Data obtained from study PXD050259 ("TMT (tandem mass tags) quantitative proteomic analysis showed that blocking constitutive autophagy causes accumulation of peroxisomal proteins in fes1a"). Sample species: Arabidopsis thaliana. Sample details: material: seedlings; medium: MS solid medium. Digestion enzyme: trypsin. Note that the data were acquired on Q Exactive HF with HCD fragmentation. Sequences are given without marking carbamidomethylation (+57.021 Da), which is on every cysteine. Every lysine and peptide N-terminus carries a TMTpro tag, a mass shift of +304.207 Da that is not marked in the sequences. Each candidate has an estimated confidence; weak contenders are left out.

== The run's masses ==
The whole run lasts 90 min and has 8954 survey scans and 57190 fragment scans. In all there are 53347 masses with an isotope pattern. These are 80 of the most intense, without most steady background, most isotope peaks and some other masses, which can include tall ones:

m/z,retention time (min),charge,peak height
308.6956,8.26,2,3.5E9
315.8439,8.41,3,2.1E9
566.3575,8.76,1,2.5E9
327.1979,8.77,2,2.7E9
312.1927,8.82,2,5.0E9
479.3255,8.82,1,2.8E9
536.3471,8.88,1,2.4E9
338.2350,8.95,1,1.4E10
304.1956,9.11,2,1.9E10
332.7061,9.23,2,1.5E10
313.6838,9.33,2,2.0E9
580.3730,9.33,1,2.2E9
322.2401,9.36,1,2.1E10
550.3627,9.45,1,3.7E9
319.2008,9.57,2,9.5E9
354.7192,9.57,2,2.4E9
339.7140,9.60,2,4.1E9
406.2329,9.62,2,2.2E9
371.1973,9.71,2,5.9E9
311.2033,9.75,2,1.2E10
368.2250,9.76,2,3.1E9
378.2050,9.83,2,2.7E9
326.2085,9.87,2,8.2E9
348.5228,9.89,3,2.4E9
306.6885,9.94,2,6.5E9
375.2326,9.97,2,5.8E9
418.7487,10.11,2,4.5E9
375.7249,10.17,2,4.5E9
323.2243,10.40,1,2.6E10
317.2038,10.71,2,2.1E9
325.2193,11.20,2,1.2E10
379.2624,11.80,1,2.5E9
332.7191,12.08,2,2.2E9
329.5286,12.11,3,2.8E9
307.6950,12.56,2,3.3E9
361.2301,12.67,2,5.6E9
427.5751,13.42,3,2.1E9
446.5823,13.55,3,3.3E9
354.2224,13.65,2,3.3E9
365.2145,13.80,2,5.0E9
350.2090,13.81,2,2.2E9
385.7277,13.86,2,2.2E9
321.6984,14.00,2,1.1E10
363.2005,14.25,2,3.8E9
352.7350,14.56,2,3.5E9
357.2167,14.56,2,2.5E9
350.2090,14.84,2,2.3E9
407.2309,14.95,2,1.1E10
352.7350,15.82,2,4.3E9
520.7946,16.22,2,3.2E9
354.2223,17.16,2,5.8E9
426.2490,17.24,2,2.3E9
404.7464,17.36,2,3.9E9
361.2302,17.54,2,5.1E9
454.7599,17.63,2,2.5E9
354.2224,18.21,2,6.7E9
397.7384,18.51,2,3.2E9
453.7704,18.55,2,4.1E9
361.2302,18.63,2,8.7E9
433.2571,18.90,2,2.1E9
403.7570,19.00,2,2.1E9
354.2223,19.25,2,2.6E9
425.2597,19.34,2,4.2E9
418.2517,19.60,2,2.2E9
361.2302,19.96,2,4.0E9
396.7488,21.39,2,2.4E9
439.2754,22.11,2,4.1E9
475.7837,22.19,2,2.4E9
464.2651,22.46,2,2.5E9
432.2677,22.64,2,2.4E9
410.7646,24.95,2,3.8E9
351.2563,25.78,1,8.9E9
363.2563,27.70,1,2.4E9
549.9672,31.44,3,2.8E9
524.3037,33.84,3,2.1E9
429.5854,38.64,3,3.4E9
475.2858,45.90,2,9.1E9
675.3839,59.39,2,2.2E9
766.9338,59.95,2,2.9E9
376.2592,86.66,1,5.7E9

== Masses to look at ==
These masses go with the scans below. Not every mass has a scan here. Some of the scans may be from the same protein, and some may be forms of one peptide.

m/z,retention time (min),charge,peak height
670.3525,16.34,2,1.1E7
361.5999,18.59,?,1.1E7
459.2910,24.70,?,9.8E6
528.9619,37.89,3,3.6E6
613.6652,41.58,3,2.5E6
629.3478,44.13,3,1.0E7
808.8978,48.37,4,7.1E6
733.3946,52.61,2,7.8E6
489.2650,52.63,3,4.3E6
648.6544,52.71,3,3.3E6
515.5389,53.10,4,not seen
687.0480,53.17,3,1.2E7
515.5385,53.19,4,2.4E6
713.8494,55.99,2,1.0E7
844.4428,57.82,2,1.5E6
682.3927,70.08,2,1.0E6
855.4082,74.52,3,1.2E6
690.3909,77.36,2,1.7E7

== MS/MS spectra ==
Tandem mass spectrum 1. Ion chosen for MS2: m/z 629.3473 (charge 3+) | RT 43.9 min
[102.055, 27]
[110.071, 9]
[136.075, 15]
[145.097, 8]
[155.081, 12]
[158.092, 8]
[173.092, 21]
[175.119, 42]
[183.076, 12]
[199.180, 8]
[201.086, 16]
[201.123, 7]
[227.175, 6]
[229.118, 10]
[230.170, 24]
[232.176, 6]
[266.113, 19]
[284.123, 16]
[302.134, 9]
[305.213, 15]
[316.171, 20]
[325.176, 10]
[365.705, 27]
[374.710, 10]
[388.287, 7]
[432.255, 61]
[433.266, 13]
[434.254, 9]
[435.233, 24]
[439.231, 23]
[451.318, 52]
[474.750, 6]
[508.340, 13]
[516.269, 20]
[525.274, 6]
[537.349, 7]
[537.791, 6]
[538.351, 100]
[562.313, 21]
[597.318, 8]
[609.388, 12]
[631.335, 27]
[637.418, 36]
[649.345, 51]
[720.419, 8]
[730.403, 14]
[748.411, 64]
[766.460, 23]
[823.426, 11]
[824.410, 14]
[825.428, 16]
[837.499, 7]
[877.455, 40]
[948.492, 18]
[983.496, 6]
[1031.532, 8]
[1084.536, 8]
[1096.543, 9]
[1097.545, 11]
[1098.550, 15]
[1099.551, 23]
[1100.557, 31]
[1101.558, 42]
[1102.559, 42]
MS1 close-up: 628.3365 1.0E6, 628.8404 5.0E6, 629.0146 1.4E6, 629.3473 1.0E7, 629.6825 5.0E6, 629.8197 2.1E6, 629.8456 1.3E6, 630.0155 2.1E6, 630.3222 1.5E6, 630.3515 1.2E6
Fragment assignments: {"538.351": "y2", "748.411": "b4", "451.318": "y1", "649.345": "b3", "1102.559": "b8-H2O", "877.455": "b5", "637.418": "y3", "102.055": "imm E", "631.335": "b3-H2O", "766.460": "y4", "562.313": "b2", "173.092": "internal AT", "948.492": "b6", "201.086": "internal EA", "284.123": "internal EAT-H2O", "305.213": "tag ion", "730.403": "b4-H2O", "433.266": "b1", "155.081": "internal AT-H2O", "183.076": "internal EA-H2O", "229.118": "internal VE", "302.134": "internal EAT", "1031.532": "b7-H2O", "145.097": "internal AT-CO", "720.419": "a4", "837.499": "y5", "201.123": "internal VE-CO"}
Proposed peptide: QESVEATAEVSK, fairly high
Another precursor seems to contribute: EYIDSAVR, charge 2, m/z 628.84; its peaks: y1 175.119, y4 432.255, b2 597.318, y7 823.426, b4 825.428, b6 983.496

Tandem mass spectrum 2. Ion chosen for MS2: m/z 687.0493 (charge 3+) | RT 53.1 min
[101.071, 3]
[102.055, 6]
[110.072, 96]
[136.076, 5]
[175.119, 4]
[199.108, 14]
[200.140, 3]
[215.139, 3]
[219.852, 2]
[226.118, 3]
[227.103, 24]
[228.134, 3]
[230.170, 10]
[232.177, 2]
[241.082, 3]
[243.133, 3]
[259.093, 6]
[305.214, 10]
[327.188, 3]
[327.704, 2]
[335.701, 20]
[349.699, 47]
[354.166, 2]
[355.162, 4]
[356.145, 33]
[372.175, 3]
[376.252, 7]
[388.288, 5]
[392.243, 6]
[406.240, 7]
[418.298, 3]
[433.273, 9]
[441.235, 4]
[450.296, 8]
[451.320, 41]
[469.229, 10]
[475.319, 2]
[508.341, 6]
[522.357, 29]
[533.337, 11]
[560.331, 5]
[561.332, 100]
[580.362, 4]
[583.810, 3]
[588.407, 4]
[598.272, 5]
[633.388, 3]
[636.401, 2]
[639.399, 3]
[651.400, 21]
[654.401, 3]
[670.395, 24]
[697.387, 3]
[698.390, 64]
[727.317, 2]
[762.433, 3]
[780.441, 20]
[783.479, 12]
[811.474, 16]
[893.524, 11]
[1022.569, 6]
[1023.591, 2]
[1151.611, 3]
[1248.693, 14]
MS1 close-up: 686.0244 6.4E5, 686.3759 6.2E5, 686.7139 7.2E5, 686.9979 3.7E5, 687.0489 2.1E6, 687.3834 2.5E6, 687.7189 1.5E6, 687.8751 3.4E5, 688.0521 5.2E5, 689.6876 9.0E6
Fragment assignments: {"561.332": "b3", "110.072": "imm H", "698.390": "b4", "349.699": "b4++", "451.320": "y1", "356.145": "internal PEE", "522.357": "y2", "227.103": "internal PE", "670.395": "a4", "651.400": "y3", "780.441": "y4", "811.474": "b5", "199.108": "internal PE-CO", "783.479": "a5", "533.337": "a3", "893.524": "y5", "469.229": "internal IPEE", "305.214": "tag ion", "433.273": "b2", "376.252": "b1", "406.240": "b5++", "259.093": "internal EE", "102.055": "imm E", "1022.569": "y6", "598.272": "internal PEELE", "762.433": "y4-H2O", "633.388": "y3-H2O", "372.175": "internal EEL", "215.139": "internal EL-CO", "1151.611": "y7", "243.133": "internal EL", "101.071": "imm Q", "241.082": "internal EE-H2O", "583.810": "b8++", "354.166": "internal EEL-H2O", "727.317": "internal PEELEE"}
Proposed peptide: AGQHIPEELEEAK, high

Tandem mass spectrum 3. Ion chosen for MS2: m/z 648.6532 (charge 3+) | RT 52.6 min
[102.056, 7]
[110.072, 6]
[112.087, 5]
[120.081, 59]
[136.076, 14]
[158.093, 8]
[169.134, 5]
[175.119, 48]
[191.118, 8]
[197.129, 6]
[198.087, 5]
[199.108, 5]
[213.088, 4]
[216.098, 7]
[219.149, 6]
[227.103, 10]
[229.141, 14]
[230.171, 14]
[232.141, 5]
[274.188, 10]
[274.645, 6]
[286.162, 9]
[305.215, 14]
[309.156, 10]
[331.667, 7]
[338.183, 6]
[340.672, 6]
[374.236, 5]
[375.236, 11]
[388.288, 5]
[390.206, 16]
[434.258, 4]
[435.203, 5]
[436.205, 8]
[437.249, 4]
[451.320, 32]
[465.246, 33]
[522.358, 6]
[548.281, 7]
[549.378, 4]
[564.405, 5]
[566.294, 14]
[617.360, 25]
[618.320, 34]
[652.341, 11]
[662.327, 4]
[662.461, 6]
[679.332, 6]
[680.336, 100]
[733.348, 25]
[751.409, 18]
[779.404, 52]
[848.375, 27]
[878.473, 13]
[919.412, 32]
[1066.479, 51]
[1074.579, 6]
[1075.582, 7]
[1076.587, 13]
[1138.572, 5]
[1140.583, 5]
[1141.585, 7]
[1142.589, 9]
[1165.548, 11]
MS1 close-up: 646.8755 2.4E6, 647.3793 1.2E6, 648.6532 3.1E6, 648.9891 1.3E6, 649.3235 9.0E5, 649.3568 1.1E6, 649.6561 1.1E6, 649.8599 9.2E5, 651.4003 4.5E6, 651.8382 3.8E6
Fragment assignments: {"680.336": "b3", "120.081": "imm F", "779.404": "b4", "1066.479": "y9", "175.119": "y1", "618.320": "y5", "465.246": "b1", "919.412": "y8", "848.375": "y7", "733.348": "y6", "751.409": "a4", "305.215": "tag ion", "566.294": "b2", "878.473": "b5", "1165.548": "y10", "652.341": "a3", "375.236": "y3", "274.188": "y2", "158.093": "y1-NH3", "216.098": "internal TN", "548.281": "b2-H2O", "102.056": "imm E", "112.087": "imm R-NH3", "198.087": "internal TN-H2O", "437.249": "a1", "662.327": "b3-H2O"}
Proposed peptide: CTNVVFADDNETVR, high

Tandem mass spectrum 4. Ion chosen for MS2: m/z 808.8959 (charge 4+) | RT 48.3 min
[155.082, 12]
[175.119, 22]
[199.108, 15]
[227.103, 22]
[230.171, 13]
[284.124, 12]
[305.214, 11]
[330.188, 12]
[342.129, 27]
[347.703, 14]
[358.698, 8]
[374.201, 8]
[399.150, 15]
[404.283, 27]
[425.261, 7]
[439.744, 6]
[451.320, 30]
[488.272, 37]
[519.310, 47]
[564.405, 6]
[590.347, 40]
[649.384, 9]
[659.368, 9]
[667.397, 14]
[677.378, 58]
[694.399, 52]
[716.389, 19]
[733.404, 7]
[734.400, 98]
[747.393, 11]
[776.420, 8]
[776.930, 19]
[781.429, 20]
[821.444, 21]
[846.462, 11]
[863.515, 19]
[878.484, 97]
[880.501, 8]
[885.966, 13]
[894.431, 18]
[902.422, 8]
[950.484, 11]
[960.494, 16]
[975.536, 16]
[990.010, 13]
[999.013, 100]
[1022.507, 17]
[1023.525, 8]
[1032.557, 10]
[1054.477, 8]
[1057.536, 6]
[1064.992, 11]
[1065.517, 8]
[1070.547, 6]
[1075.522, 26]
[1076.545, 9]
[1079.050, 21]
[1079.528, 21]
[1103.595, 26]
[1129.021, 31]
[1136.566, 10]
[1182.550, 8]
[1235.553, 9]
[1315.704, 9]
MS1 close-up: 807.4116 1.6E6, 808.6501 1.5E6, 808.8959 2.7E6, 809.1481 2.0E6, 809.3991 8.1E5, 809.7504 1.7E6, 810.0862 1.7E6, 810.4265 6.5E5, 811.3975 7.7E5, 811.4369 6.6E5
Fragment assignments: {"999.013": "y19++", "734.400": "b5", "878.484": "y8", "677.378": "b4", "694.399": "y6", "519.310": "b2", "590.347": "b3", "488.272": "y9++", "1129.021": "b19++", "342.129": "internal PED", "404.283": "b1", "1075.522": "b8", "1103.595": "y11", "227.103": "internal PE", "175.119": "y1", "821.444": "y16++", "781.429": "y7", "716.389": "b5-H2O", "975.536": "y9", "960.494": "b7", "399.150": "internal GPED", "199.108": "internal PE-CO", "347.703": "y6++", "885.966": "y17++", "990.010": "y19-H2O++", "155.082": "internal GP", "284.124": "internal GPE", "1064.992": "b17++", "950.484": "y18++", "305.214": "tag ion", "1032.557": "y10", "1235.553": "b9", "649.384": "a4", "659.368": "b4-H2O", "425.261": "y3", "439.744": "y8++"}
Proposed peptide: VDASGPEDCPEEGRLPDAGPPSPATHLR as its M+1 isotope, high

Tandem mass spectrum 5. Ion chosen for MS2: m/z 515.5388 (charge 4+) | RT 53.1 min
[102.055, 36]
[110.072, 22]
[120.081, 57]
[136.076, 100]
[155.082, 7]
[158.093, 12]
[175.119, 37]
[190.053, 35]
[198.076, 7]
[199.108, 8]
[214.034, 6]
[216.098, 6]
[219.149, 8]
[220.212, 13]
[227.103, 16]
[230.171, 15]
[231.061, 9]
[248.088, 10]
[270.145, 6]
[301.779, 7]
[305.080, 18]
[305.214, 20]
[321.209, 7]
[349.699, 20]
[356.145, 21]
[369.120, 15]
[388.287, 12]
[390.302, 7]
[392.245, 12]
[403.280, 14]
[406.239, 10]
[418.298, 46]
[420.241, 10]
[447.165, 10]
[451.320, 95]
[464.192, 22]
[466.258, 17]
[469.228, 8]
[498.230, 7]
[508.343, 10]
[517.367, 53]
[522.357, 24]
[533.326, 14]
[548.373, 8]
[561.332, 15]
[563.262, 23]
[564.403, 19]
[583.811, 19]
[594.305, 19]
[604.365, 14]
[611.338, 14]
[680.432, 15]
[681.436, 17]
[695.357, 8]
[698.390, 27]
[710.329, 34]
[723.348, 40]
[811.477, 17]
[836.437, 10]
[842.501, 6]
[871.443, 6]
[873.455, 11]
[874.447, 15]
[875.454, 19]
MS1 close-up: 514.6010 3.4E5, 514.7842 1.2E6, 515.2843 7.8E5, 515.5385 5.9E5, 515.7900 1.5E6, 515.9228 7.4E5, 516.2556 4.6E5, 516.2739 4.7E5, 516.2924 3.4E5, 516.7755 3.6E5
Same neutral mass as scan 2, at another charge and at about the same time. Recurring here: that scan's b3, b4, b4++, b5, b5++, b8++, y1 and y2.
Fragment assignments: {"451.320": "y1", "102.055": "imm E", "698.390": "b4", "522.357": "y2", "110.072": "imm H", "356.145": "internal PEE", "349.699": "b4++", "305.214": "tag ion", "583.811": "b8++", "811.477": "b5", "561.332": "b3", "406.239": "b5++", "469.228": "internal IPEE"}
Proposed peptide: AGQHIPEELEEAK, high

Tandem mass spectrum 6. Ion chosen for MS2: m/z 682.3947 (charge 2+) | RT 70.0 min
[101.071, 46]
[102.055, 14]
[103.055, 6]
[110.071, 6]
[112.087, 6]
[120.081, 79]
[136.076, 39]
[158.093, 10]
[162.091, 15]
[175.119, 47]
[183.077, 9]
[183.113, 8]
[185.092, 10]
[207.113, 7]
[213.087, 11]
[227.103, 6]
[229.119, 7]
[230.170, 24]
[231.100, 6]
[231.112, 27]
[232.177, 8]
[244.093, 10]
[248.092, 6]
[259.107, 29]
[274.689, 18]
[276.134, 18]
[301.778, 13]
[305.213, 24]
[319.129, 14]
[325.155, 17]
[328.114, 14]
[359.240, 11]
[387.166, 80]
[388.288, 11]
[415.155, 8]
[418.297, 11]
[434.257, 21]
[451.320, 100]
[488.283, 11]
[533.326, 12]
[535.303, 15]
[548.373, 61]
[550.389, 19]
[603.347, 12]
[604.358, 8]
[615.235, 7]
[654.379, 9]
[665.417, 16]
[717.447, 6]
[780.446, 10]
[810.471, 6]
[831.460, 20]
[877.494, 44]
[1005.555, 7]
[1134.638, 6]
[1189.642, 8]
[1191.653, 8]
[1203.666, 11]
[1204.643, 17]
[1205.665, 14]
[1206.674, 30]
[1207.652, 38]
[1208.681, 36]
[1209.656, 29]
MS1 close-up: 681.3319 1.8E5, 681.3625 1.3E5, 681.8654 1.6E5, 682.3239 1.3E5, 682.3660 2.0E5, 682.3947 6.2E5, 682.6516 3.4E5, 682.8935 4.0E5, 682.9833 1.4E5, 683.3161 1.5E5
Fragment assignments: {"175.119": "y1", "305.213": "tag ion", "831.460": "y7", "102.055": "imm E", "533.326": "b2", "488.283": "y4", "418.297": "b1", "359.240": "y3", "158.093": "y1-NH3", "1005.555": "b6", "112.087": "imm R-NH3"}
Proposed peptide: IDITEELAR, fairly high

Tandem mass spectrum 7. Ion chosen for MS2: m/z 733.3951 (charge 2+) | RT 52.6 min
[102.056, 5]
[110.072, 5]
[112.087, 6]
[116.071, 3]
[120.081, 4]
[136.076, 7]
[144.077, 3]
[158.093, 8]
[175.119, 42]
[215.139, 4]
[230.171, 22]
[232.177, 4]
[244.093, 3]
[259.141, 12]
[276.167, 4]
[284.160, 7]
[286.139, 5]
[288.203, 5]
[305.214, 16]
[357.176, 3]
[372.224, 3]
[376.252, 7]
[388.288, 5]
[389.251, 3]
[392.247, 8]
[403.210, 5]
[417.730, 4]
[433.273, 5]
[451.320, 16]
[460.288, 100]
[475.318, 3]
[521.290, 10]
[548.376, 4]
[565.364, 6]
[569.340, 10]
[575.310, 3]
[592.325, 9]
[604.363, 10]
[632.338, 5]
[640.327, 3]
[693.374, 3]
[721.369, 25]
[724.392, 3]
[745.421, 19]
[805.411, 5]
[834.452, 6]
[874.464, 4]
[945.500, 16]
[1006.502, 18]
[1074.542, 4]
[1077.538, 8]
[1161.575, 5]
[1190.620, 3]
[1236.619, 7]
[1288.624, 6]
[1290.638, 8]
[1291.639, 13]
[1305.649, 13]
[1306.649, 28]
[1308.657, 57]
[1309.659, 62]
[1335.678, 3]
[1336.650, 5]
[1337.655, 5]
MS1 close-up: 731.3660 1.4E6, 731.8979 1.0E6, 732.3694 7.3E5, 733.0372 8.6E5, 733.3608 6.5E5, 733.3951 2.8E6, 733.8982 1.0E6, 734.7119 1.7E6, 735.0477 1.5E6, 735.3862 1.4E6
Fragment assignments: {"460.288": "y4", "175.119": "y1", "721.369": "b4", "745.421": "y7", "1006.502": "b7", "945.500": "y9", "305.214": "tag ion", "259.141": "y2-NH3", "521.290": "b2", "592.325": "b3", "1077.538": "b8", "158.093": "y1-NH3", "392.247": "b1", "834.452": "b5", "112.087": "imm R-NH3", "102.056": "imm E", "632.338": "y6", "286.139": "internal LGD", "276.167": "y2", "1074.542": "y10", "874.464": "y8", "215.139": "internal LT", "724.392": "prec-H2O++", "244.093": "internal GDA", "575.310": "y5", "389.251": "y3", "1190.620": "b9", "357.176": "internal LGDA", "372.224": "y3-NH3", "693.374": "a4"}
Proposed peptide: SEAELGDALTR, high

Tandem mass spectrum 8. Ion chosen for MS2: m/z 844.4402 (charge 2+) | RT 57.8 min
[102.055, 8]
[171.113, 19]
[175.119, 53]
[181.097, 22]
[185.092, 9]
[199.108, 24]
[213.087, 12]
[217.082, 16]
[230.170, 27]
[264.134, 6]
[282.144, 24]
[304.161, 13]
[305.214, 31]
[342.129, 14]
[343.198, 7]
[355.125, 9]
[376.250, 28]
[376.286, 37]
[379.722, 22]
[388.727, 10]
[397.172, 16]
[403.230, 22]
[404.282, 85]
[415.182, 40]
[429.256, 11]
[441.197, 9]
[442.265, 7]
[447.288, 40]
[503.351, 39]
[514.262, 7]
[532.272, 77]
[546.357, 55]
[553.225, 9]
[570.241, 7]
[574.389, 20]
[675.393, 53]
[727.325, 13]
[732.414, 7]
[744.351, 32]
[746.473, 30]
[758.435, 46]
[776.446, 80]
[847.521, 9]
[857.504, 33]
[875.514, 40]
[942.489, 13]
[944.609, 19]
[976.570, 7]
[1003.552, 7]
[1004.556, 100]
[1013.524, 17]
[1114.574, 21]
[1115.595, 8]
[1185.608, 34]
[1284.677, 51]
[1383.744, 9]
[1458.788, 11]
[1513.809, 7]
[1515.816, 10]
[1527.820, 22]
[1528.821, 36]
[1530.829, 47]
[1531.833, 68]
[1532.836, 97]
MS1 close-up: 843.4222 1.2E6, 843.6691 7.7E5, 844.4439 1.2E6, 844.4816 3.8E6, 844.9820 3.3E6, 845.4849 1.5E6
Fragment assignments: -
Proposed peptide: unidentified
A peptide near this m/z would explain some peaks: VVATAVVPDEVER, charge 2, m/z 844.48; its peaks: y1 175.119, y2 304.161, y3 403.230, b2 503.351, y4 532.272, b3 574.389, y6 744.351, b5 746.473, y8 942.489, b7 944.609, y9 1013.524, y10 1114.574, y11 1185.608, y12 1284.677

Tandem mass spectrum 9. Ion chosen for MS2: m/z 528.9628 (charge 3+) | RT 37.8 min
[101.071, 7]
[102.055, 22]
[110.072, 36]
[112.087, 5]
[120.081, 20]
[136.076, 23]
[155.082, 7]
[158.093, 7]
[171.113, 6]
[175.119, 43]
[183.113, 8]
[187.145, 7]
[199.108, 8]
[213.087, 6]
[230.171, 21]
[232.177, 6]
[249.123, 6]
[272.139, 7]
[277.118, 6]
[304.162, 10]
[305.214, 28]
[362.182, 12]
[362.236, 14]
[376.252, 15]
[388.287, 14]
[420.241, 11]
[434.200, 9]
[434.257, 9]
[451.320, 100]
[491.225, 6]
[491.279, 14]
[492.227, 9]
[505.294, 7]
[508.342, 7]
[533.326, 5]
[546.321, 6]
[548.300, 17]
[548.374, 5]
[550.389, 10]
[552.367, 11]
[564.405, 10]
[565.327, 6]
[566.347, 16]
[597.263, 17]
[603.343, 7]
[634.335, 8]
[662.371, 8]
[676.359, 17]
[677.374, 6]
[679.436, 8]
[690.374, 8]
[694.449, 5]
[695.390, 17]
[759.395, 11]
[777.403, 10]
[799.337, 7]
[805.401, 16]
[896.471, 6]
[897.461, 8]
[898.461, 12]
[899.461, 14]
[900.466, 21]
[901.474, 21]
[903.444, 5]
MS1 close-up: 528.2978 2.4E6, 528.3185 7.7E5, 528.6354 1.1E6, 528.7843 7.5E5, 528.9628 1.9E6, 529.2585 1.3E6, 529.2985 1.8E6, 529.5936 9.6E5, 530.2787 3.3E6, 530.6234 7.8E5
Fragment assignments: {"451.320": "y1", "305.214": "tag ion", "102.055": "imm E", "548.300": "b3", "676.359": "b4", "695.390": "y3", "566.347": "y2", "491.279": "b2", "420.241": "b1", "759.395": "b5-H2O", "777.403": "b5", "101.071": "imm Q", "677.374": "y3-H2O"}
Proposed peptide: DAGQTIEDK, high

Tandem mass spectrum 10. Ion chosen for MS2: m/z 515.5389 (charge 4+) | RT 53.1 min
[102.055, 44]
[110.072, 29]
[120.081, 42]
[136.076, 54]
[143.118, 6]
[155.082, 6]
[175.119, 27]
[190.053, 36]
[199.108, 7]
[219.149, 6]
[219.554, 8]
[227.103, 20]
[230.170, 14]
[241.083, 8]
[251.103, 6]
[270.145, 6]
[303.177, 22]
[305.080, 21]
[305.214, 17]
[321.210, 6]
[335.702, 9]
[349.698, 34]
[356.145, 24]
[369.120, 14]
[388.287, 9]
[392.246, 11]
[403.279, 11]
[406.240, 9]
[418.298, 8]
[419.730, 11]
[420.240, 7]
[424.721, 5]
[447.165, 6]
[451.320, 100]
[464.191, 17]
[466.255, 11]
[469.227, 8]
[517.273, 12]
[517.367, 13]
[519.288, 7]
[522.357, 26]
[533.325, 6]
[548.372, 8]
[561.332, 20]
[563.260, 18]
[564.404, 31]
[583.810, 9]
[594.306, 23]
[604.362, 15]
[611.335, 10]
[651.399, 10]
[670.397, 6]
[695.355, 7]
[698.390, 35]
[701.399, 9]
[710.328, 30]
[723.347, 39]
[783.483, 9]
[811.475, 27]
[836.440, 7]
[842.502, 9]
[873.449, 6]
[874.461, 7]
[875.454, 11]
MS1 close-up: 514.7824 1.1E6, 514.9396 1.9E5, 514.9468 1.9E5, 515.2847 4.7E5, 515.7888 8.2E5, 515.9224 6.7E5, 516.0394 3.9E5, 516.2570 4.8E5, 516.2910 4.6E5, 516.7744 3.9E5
The same precursor as scan 5 and at about the same time. Shared peaks include that scan's b3, b4, b4++, b5, b5++, b8++, y1 and y2.
Fragment assignments: {"451.320": "y1", "102.055": "imm E", "698.390": "b4", "349.698": "b4++", "110.072": "imm H", "811.475": "b5", "522.357": "y2", "356.145": "internal PEE", "561.332": "b3", "305.214": "tag ion", "651.399": "y3", "406.240": "b5++", "583.810": "b8++", "783.483": "a5", "469.227": "internal IPEE", "519.288": "b7++", "670.397": "a4"}
Proposed peptide: AGQHIPEELEEAK, high

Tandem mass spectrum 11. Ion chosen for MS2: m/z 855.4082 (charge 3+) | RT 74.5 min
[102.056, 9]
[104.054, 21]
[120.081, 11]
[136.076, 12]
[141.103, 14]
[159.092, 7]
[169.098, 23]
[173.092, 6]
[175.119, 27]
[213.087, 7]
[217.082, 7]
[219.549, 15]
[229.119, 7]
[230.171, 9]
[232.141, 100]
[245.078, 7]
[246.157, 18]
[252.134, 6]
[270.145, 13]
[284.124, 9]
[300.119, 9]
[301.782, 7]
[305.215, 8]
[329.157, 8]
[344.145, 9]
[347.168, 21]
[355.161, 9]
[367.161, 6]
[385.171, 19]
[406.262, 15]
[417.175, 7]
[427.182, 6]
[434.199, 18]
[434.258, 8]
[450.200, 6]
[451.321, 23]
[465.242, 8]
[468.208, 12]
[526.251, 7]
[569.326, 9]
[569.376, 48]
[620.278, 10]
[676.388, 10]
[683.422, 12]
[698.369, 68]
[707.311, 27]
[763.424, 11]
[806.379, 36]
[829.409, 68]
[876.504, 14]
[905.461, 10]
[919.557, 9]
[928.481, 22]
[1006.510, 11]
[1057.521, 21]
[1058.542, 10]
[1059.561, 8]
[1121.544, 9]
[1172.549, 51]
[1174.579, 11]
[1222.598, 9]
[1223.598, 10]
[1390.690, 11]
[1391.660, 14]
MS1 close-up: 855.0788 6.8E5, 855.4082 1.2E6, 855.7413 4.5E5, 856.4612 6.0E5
Fragment assignments: {"232.141": "y2", "829.409": "b4", "698.369": "b3", "1172.549": "b7", "806.379": "y7", "175.119": "y1", "707.311": "y6", "169.098": "internal PA", "928.481": "b5", "347.168": "y3", "104.054": "imm M", "1057.521": "b6", "385.171": "internal DPAT", "434.199": "y4", "406.262": "b1", "141.103": "internal PA-CO", "270.145": "internal PAT", "136.076": "imm Y", "620.278": "y5", "344.145": "internal VED", "284.124": "internal DPA", "569.326": "b2", "102.056": "imm E", "305.215": "tag ion", "329.157": "y3-H2O", "217.082": "internal TD", "213.087": "internal DP", "417.175": "y4-NH3", "229.119": "internal VE", "159.092": "imm W", "245.078": "internal ED", "252.134": "internal PAT-H2O", "173.092": "internal AT"}
Proposed peptide: TYEMVEDPATDTVVSWSN(deam)GR as its M+2 isotope, fairly high

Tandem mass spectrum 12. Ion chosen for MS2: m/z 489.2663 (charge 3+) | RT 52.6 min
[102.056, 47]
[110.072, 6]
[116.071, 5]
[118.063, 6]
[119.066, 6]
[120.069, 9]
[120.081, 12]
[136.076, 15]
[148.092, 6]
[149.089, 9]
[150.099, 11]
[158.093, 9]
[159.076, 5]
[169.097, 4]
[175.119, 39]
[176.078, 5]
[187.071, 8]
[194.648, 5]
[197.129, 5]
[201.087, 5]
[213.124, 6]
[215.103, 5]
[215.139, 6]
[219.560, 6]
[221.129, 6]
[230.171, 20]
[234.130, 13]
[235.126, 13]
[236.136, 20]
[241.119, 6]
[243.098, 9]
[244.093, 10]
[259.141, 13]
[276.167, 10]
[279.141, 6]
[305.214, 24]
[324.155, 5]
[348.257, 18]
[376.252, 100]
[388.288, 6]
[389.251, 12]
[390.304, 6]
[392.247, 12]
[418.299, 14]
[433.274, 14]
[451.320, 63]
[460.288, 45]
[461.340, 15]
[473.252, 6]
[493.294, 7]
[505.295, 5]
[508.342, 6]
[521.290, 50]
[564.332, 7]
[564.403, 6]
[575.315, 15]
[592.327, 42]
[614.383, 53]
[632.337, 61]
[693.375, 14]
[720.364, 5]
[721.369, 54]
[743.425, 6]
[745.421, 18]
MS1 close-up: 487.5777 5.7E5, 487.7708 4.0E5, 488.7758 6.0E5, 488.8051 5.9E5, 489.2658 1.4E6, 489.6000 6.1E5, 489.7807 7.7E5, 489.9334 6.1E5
The same neutral mass as scan 7, at another charge and at about the same time. Shared peaks include that scan's b4, y1, y2, y3, y4, y5, y6 and y7.
Fragment assignments: {"632.337": "y6", "721.369": "b4", "521.290": "b2", "102.056": "imm E", "460.288": "y4", "592.327": "b3", "175.119": "y1", "305.214": "tag ion", "745.421": "y7", "575.315": "y5", "693.375": "a4", "259.141": "y2-NH3", "392.247": "b1", "389.251": "y3", "276.167": "y2", "244.093": "internal GDA", "158.093": "y1-NH3", "493.294": "a2", "564.332": "a3", "473.252": "y9++"}
Proposed peptide: SEAELGDALTR, high

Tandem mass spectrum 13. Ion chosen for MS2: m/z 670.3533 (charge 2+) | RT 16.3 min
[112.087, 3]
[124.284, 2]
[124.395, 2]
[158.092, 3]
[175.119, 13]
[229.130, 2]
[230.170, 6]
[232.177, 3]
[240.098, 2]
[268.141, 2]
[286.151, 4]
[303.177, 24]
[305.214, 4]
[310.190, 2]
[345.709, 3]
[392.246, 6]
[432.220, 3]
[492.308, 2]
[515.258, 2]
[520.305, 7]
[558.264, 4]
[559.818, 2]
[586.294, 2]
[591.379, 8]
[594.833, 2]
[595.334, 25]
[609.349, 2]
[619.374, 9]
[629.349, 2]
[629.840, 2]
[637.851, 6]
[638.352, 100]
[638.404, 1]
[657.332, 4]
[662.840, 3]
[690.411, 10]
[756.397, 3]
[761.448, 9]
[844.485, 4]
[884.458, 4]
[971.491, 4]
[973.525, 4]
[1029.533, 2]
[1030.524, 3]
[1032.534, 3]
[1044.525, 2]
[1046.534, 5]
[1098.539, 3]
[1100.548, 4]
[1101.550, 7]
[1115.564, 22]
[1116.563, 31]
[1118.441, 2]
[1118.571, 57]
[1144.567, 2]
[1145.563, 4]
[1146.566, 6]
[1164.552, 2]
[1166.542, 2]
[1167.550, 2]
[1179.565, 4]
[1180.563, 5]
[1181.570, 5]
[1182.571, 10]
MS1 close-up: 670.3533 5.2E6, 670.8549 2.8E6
Fragment assignments: {"638.352": "prec-CH4SO++", "303.177": "y2", "175.119": "y1", "690.411": "b4", "761.448": "b5", "619.374": "b3", "591.379": "a3", "520.305": "b2", "392.246": "b1", "973.525": "b7-CH4SO", "286.151": "y2-NH3", "657.332": "y6-CH4SO", "305.214": "tag ion", "884.458": "y8-CH4SO", "844.485": "b6-CH4SO", "432.220": "y3", "158.092": "y1-NH3", "112.087": "imm R-NH3", "756.397": "y7-CH4SO", "586.294": "y5-CH4SO", "515.258": "y4-CH4SO", "492.308": "a2"}
Proposed peptide: SQVAAM(ox)EQR, high

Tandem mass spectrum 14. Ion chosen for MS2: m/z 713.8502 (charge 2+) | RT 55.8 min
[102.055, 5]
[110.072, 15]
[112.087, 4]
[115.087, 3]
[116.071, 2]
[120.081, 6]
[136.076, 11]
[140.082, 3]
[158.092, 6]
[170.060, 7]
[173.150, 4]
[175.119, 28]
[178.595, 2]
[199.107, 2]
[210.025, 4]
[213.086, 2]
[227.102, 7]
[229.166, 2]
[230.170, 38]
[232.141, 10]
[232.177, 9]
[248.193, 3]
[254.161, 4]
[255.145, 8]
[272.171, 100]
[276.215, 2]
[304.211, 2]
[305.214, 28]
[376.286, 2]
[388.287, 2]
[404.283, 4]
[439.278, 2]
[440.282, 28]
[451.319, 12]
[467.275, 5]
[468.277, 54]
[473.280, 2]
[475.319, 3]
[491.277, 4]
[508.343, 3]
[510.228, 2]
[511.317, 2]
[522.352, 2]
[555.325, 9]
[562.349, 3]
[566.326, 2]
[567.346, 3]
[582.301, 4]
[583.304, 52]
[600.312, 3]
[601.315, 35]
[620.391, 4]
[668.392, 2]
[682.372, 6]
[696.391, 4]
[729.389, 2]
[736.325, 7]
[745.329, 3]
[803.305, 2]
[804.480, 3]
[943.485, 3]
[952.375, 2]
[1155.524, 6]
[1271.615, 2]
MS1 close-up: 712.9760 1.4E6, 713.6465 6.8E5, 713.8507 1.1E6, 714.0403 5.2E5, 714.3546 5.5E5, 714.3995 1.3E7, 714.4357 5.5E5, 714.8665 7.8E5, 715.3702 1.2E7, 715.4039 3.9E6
Fragment assignments: {"272.171": "y2", "468.277": "b1", "305.214": "tag ion", "440.282": "a1", "175.119": "y1", "136.076": "imm Y", "255.145": "y2-NH3", "682.372": "b3", "1155.524": "b7", "158.092": "y1-NH3", "112.087": "imm R-NH3", "254.161": "y2-H2O", "745.329": "y6", "567.346": "b2", "213.086": "internal DP"}
Proposed peptide: YVDGWDDPR, high

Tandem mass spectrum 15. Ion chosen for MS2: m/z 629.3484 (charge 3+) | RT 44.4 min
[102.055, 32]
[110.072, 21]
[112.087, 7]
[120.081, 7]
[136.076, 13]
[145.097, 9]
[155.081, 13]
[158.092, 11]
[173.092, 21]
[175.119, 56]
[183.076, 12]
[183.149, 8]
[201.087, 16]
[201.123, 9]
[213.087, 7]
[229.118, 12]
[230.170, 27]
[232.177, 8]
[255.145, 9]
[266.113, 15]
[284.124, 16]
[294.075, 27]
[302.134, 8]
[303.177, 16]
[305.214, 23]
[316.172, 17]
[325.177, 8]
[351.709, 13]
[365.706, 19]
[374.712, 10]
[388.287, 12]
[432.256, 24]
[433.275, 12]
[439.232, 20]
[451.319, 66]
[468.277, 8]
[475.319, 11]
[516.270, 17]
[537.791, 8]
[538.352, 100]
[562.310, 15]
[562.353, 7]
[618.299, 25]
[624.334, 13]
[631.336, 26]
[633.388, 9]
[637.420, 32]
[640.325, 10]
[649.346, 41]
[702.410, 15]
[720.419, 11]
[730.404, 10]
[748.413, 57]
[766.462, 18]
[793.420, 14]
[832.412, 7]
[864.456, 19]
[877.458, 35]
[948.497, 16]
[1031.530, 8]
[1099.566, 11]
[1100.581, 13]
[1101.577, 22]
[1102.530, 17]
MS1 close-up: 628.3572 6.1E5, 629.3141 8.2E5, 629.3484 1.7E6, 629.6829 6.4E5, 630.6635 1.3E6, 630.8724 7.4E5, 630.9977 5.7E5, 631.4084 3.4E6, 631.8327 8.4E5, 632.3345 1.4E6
Same precursor as scan 1. Recurring here: scan 1's b3, b4, b5, b6, y1, y2, y3 and y4.
Fragment assignments: {"538.352": "y2", "451.319": "y1", "748.413": "b4", "649.346": "b3", "877.458": "b5", "637.420": "y3", "102.055": "imm E", "631.336": "b3-H2O", "305.214": "tag ion", "766.462": "y4", "948.497": "b6", "284.124": "internal EAT-H2O", "562.310": "b2", "433.275": "b1", "720.419": "a4", "730.404": "b4-H2O", "302.134": "internal EAT", "1031.530": "b7-H2O"}
Proposed peptide: QESVEATAEVSK, high

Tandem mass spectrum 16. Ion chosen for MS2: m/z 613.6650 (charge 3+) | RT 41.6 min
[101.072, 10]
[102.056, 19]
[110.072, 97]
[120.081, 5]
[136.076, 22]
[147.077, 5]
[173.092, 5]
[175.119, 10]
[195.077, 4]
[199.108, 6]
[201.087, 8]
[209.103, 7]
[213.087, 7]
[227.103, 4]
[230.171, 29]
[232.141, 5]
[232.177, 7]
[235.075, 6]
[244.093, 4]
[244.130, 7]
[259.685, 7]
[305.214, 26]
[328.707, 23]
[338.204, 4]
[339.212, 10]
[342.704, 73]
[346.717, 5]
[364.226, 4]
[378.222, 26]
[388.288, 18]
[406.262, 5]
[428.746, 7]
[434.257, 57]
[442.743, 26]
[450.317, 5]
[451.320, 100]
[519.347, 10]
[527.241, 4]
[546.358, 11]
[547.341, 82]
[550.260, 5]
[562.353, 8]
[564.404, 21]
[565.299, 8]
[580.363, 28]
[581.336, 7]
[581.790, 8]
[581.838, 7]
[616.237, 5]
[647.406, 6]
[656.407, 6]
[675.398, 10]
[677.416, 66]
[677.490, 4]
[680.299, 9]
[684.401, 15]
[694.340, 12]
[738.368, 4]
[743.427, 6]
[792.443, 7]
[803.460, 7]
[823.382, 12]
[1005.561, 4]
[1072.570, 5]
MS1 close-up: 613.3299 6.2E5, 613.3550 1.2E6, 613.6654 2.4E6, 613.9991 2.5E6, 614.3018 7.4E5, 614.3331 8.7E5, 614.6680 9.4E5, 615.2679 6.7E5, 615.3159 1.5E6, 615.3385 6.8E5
Fragment assignments: {"451.320": "y1", "110.072": "imm H", "547.341": "b2", "342.704": "b3++", "677.416": "y3", "434.257": "b1", "580.363": "y2", "442.743": "b5++", "378.222": "b4++", "305.214": "tag ion", "136.076": "imm Y", "102.056": "imm E", "684.401": "b3", "339.212": "y3++", "519.347": "a2", "201.087": "internal AE", "562.353": "y2-H2O", "581.790": "b7++", "792.443": "y4", "213.087": "internal DP", "209.103": "internal HA", "656.407": "a3", "199.108": "internal PE-CO", "406.262": "a1", "173.092": "internal AE-CO", "227.103": "internal PE"}
Proposed peptide: EIHAEYDPEK, high

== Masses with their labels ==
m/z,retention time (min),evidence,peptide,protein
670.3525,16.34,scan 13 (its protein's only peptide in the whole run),SQVAAM(ox)EQR,HSFA2 (rests on one peptide)
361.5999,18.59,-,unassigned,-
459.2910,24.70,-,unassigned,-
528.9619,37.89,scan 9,DAGQTIEDK,At3g01570
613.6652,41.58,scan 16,EIHAEYDPEK,OVA9
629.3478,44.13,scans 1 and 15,QESVEATAEVSK,RPN1A (or a close relative)
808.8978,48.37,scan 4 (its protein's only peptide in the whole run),VDASGPEDCPEEGRLPDAGPPSPATHLR as its M+1 isotope,APXS (rests on one peptide)
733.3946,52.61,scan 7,SEAELGDALTR,RPN1A
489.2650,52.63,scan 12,SEAELGDALTR,RPN1A
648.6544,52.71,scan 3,CTNVVFADDNETVR,OVA9
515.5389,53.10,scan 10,AGQHIPEELEEAK,At3g01570
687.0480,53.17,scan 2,AGQHIPEELEEAK,At3g01570
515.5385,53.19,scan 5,AGQHIPEELEEAK,At3g01570
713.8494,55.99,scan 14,YVDGWDDPR,OVA9
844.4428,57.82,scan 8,unassigned,-
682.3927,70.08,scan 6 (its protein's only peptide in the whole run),IDITEELAR,hypothetical protein (A0A7G2ECQ2) (rests on one peptide)
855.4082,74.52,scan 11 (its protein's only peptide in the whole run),TYEMVEDPATDTVVSWSN(deam)GR as its M+2 isotope,HSFA2 (rests on one peptide)
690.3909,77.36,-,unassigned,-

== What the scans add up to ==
- Scans 1, 7, 12 and 15: 2 peptides of 26S proteasome non-ATPase regulatory subunit 2 homolog A (RPN1A, Q9SIV2). These scans cover residues 551-561 and 575-586 of its 891 residues. 1 of the peptides could also come from a close relative.
- Scans 2, 5, 9 and 10: 2 peptides of Oleosin 5 (At3g01570, Q9SS98). These scans cover residues 117-129 and 145-153 of its 183 residues.
- Scans 3, 14 and 16: 3 peptides of Glutamine--tRNA ligase, cytoplasmic (OVA9, Q8W4F3). These scans cover residues 519-527 and 662-685 of its 795 residues.
- Scans 11 and 13: 2 peptides of Heat stress transcription factor A-2 (HSFA2, O80982). These scans cover residues 49-68 and 189-197 of its 345 residues.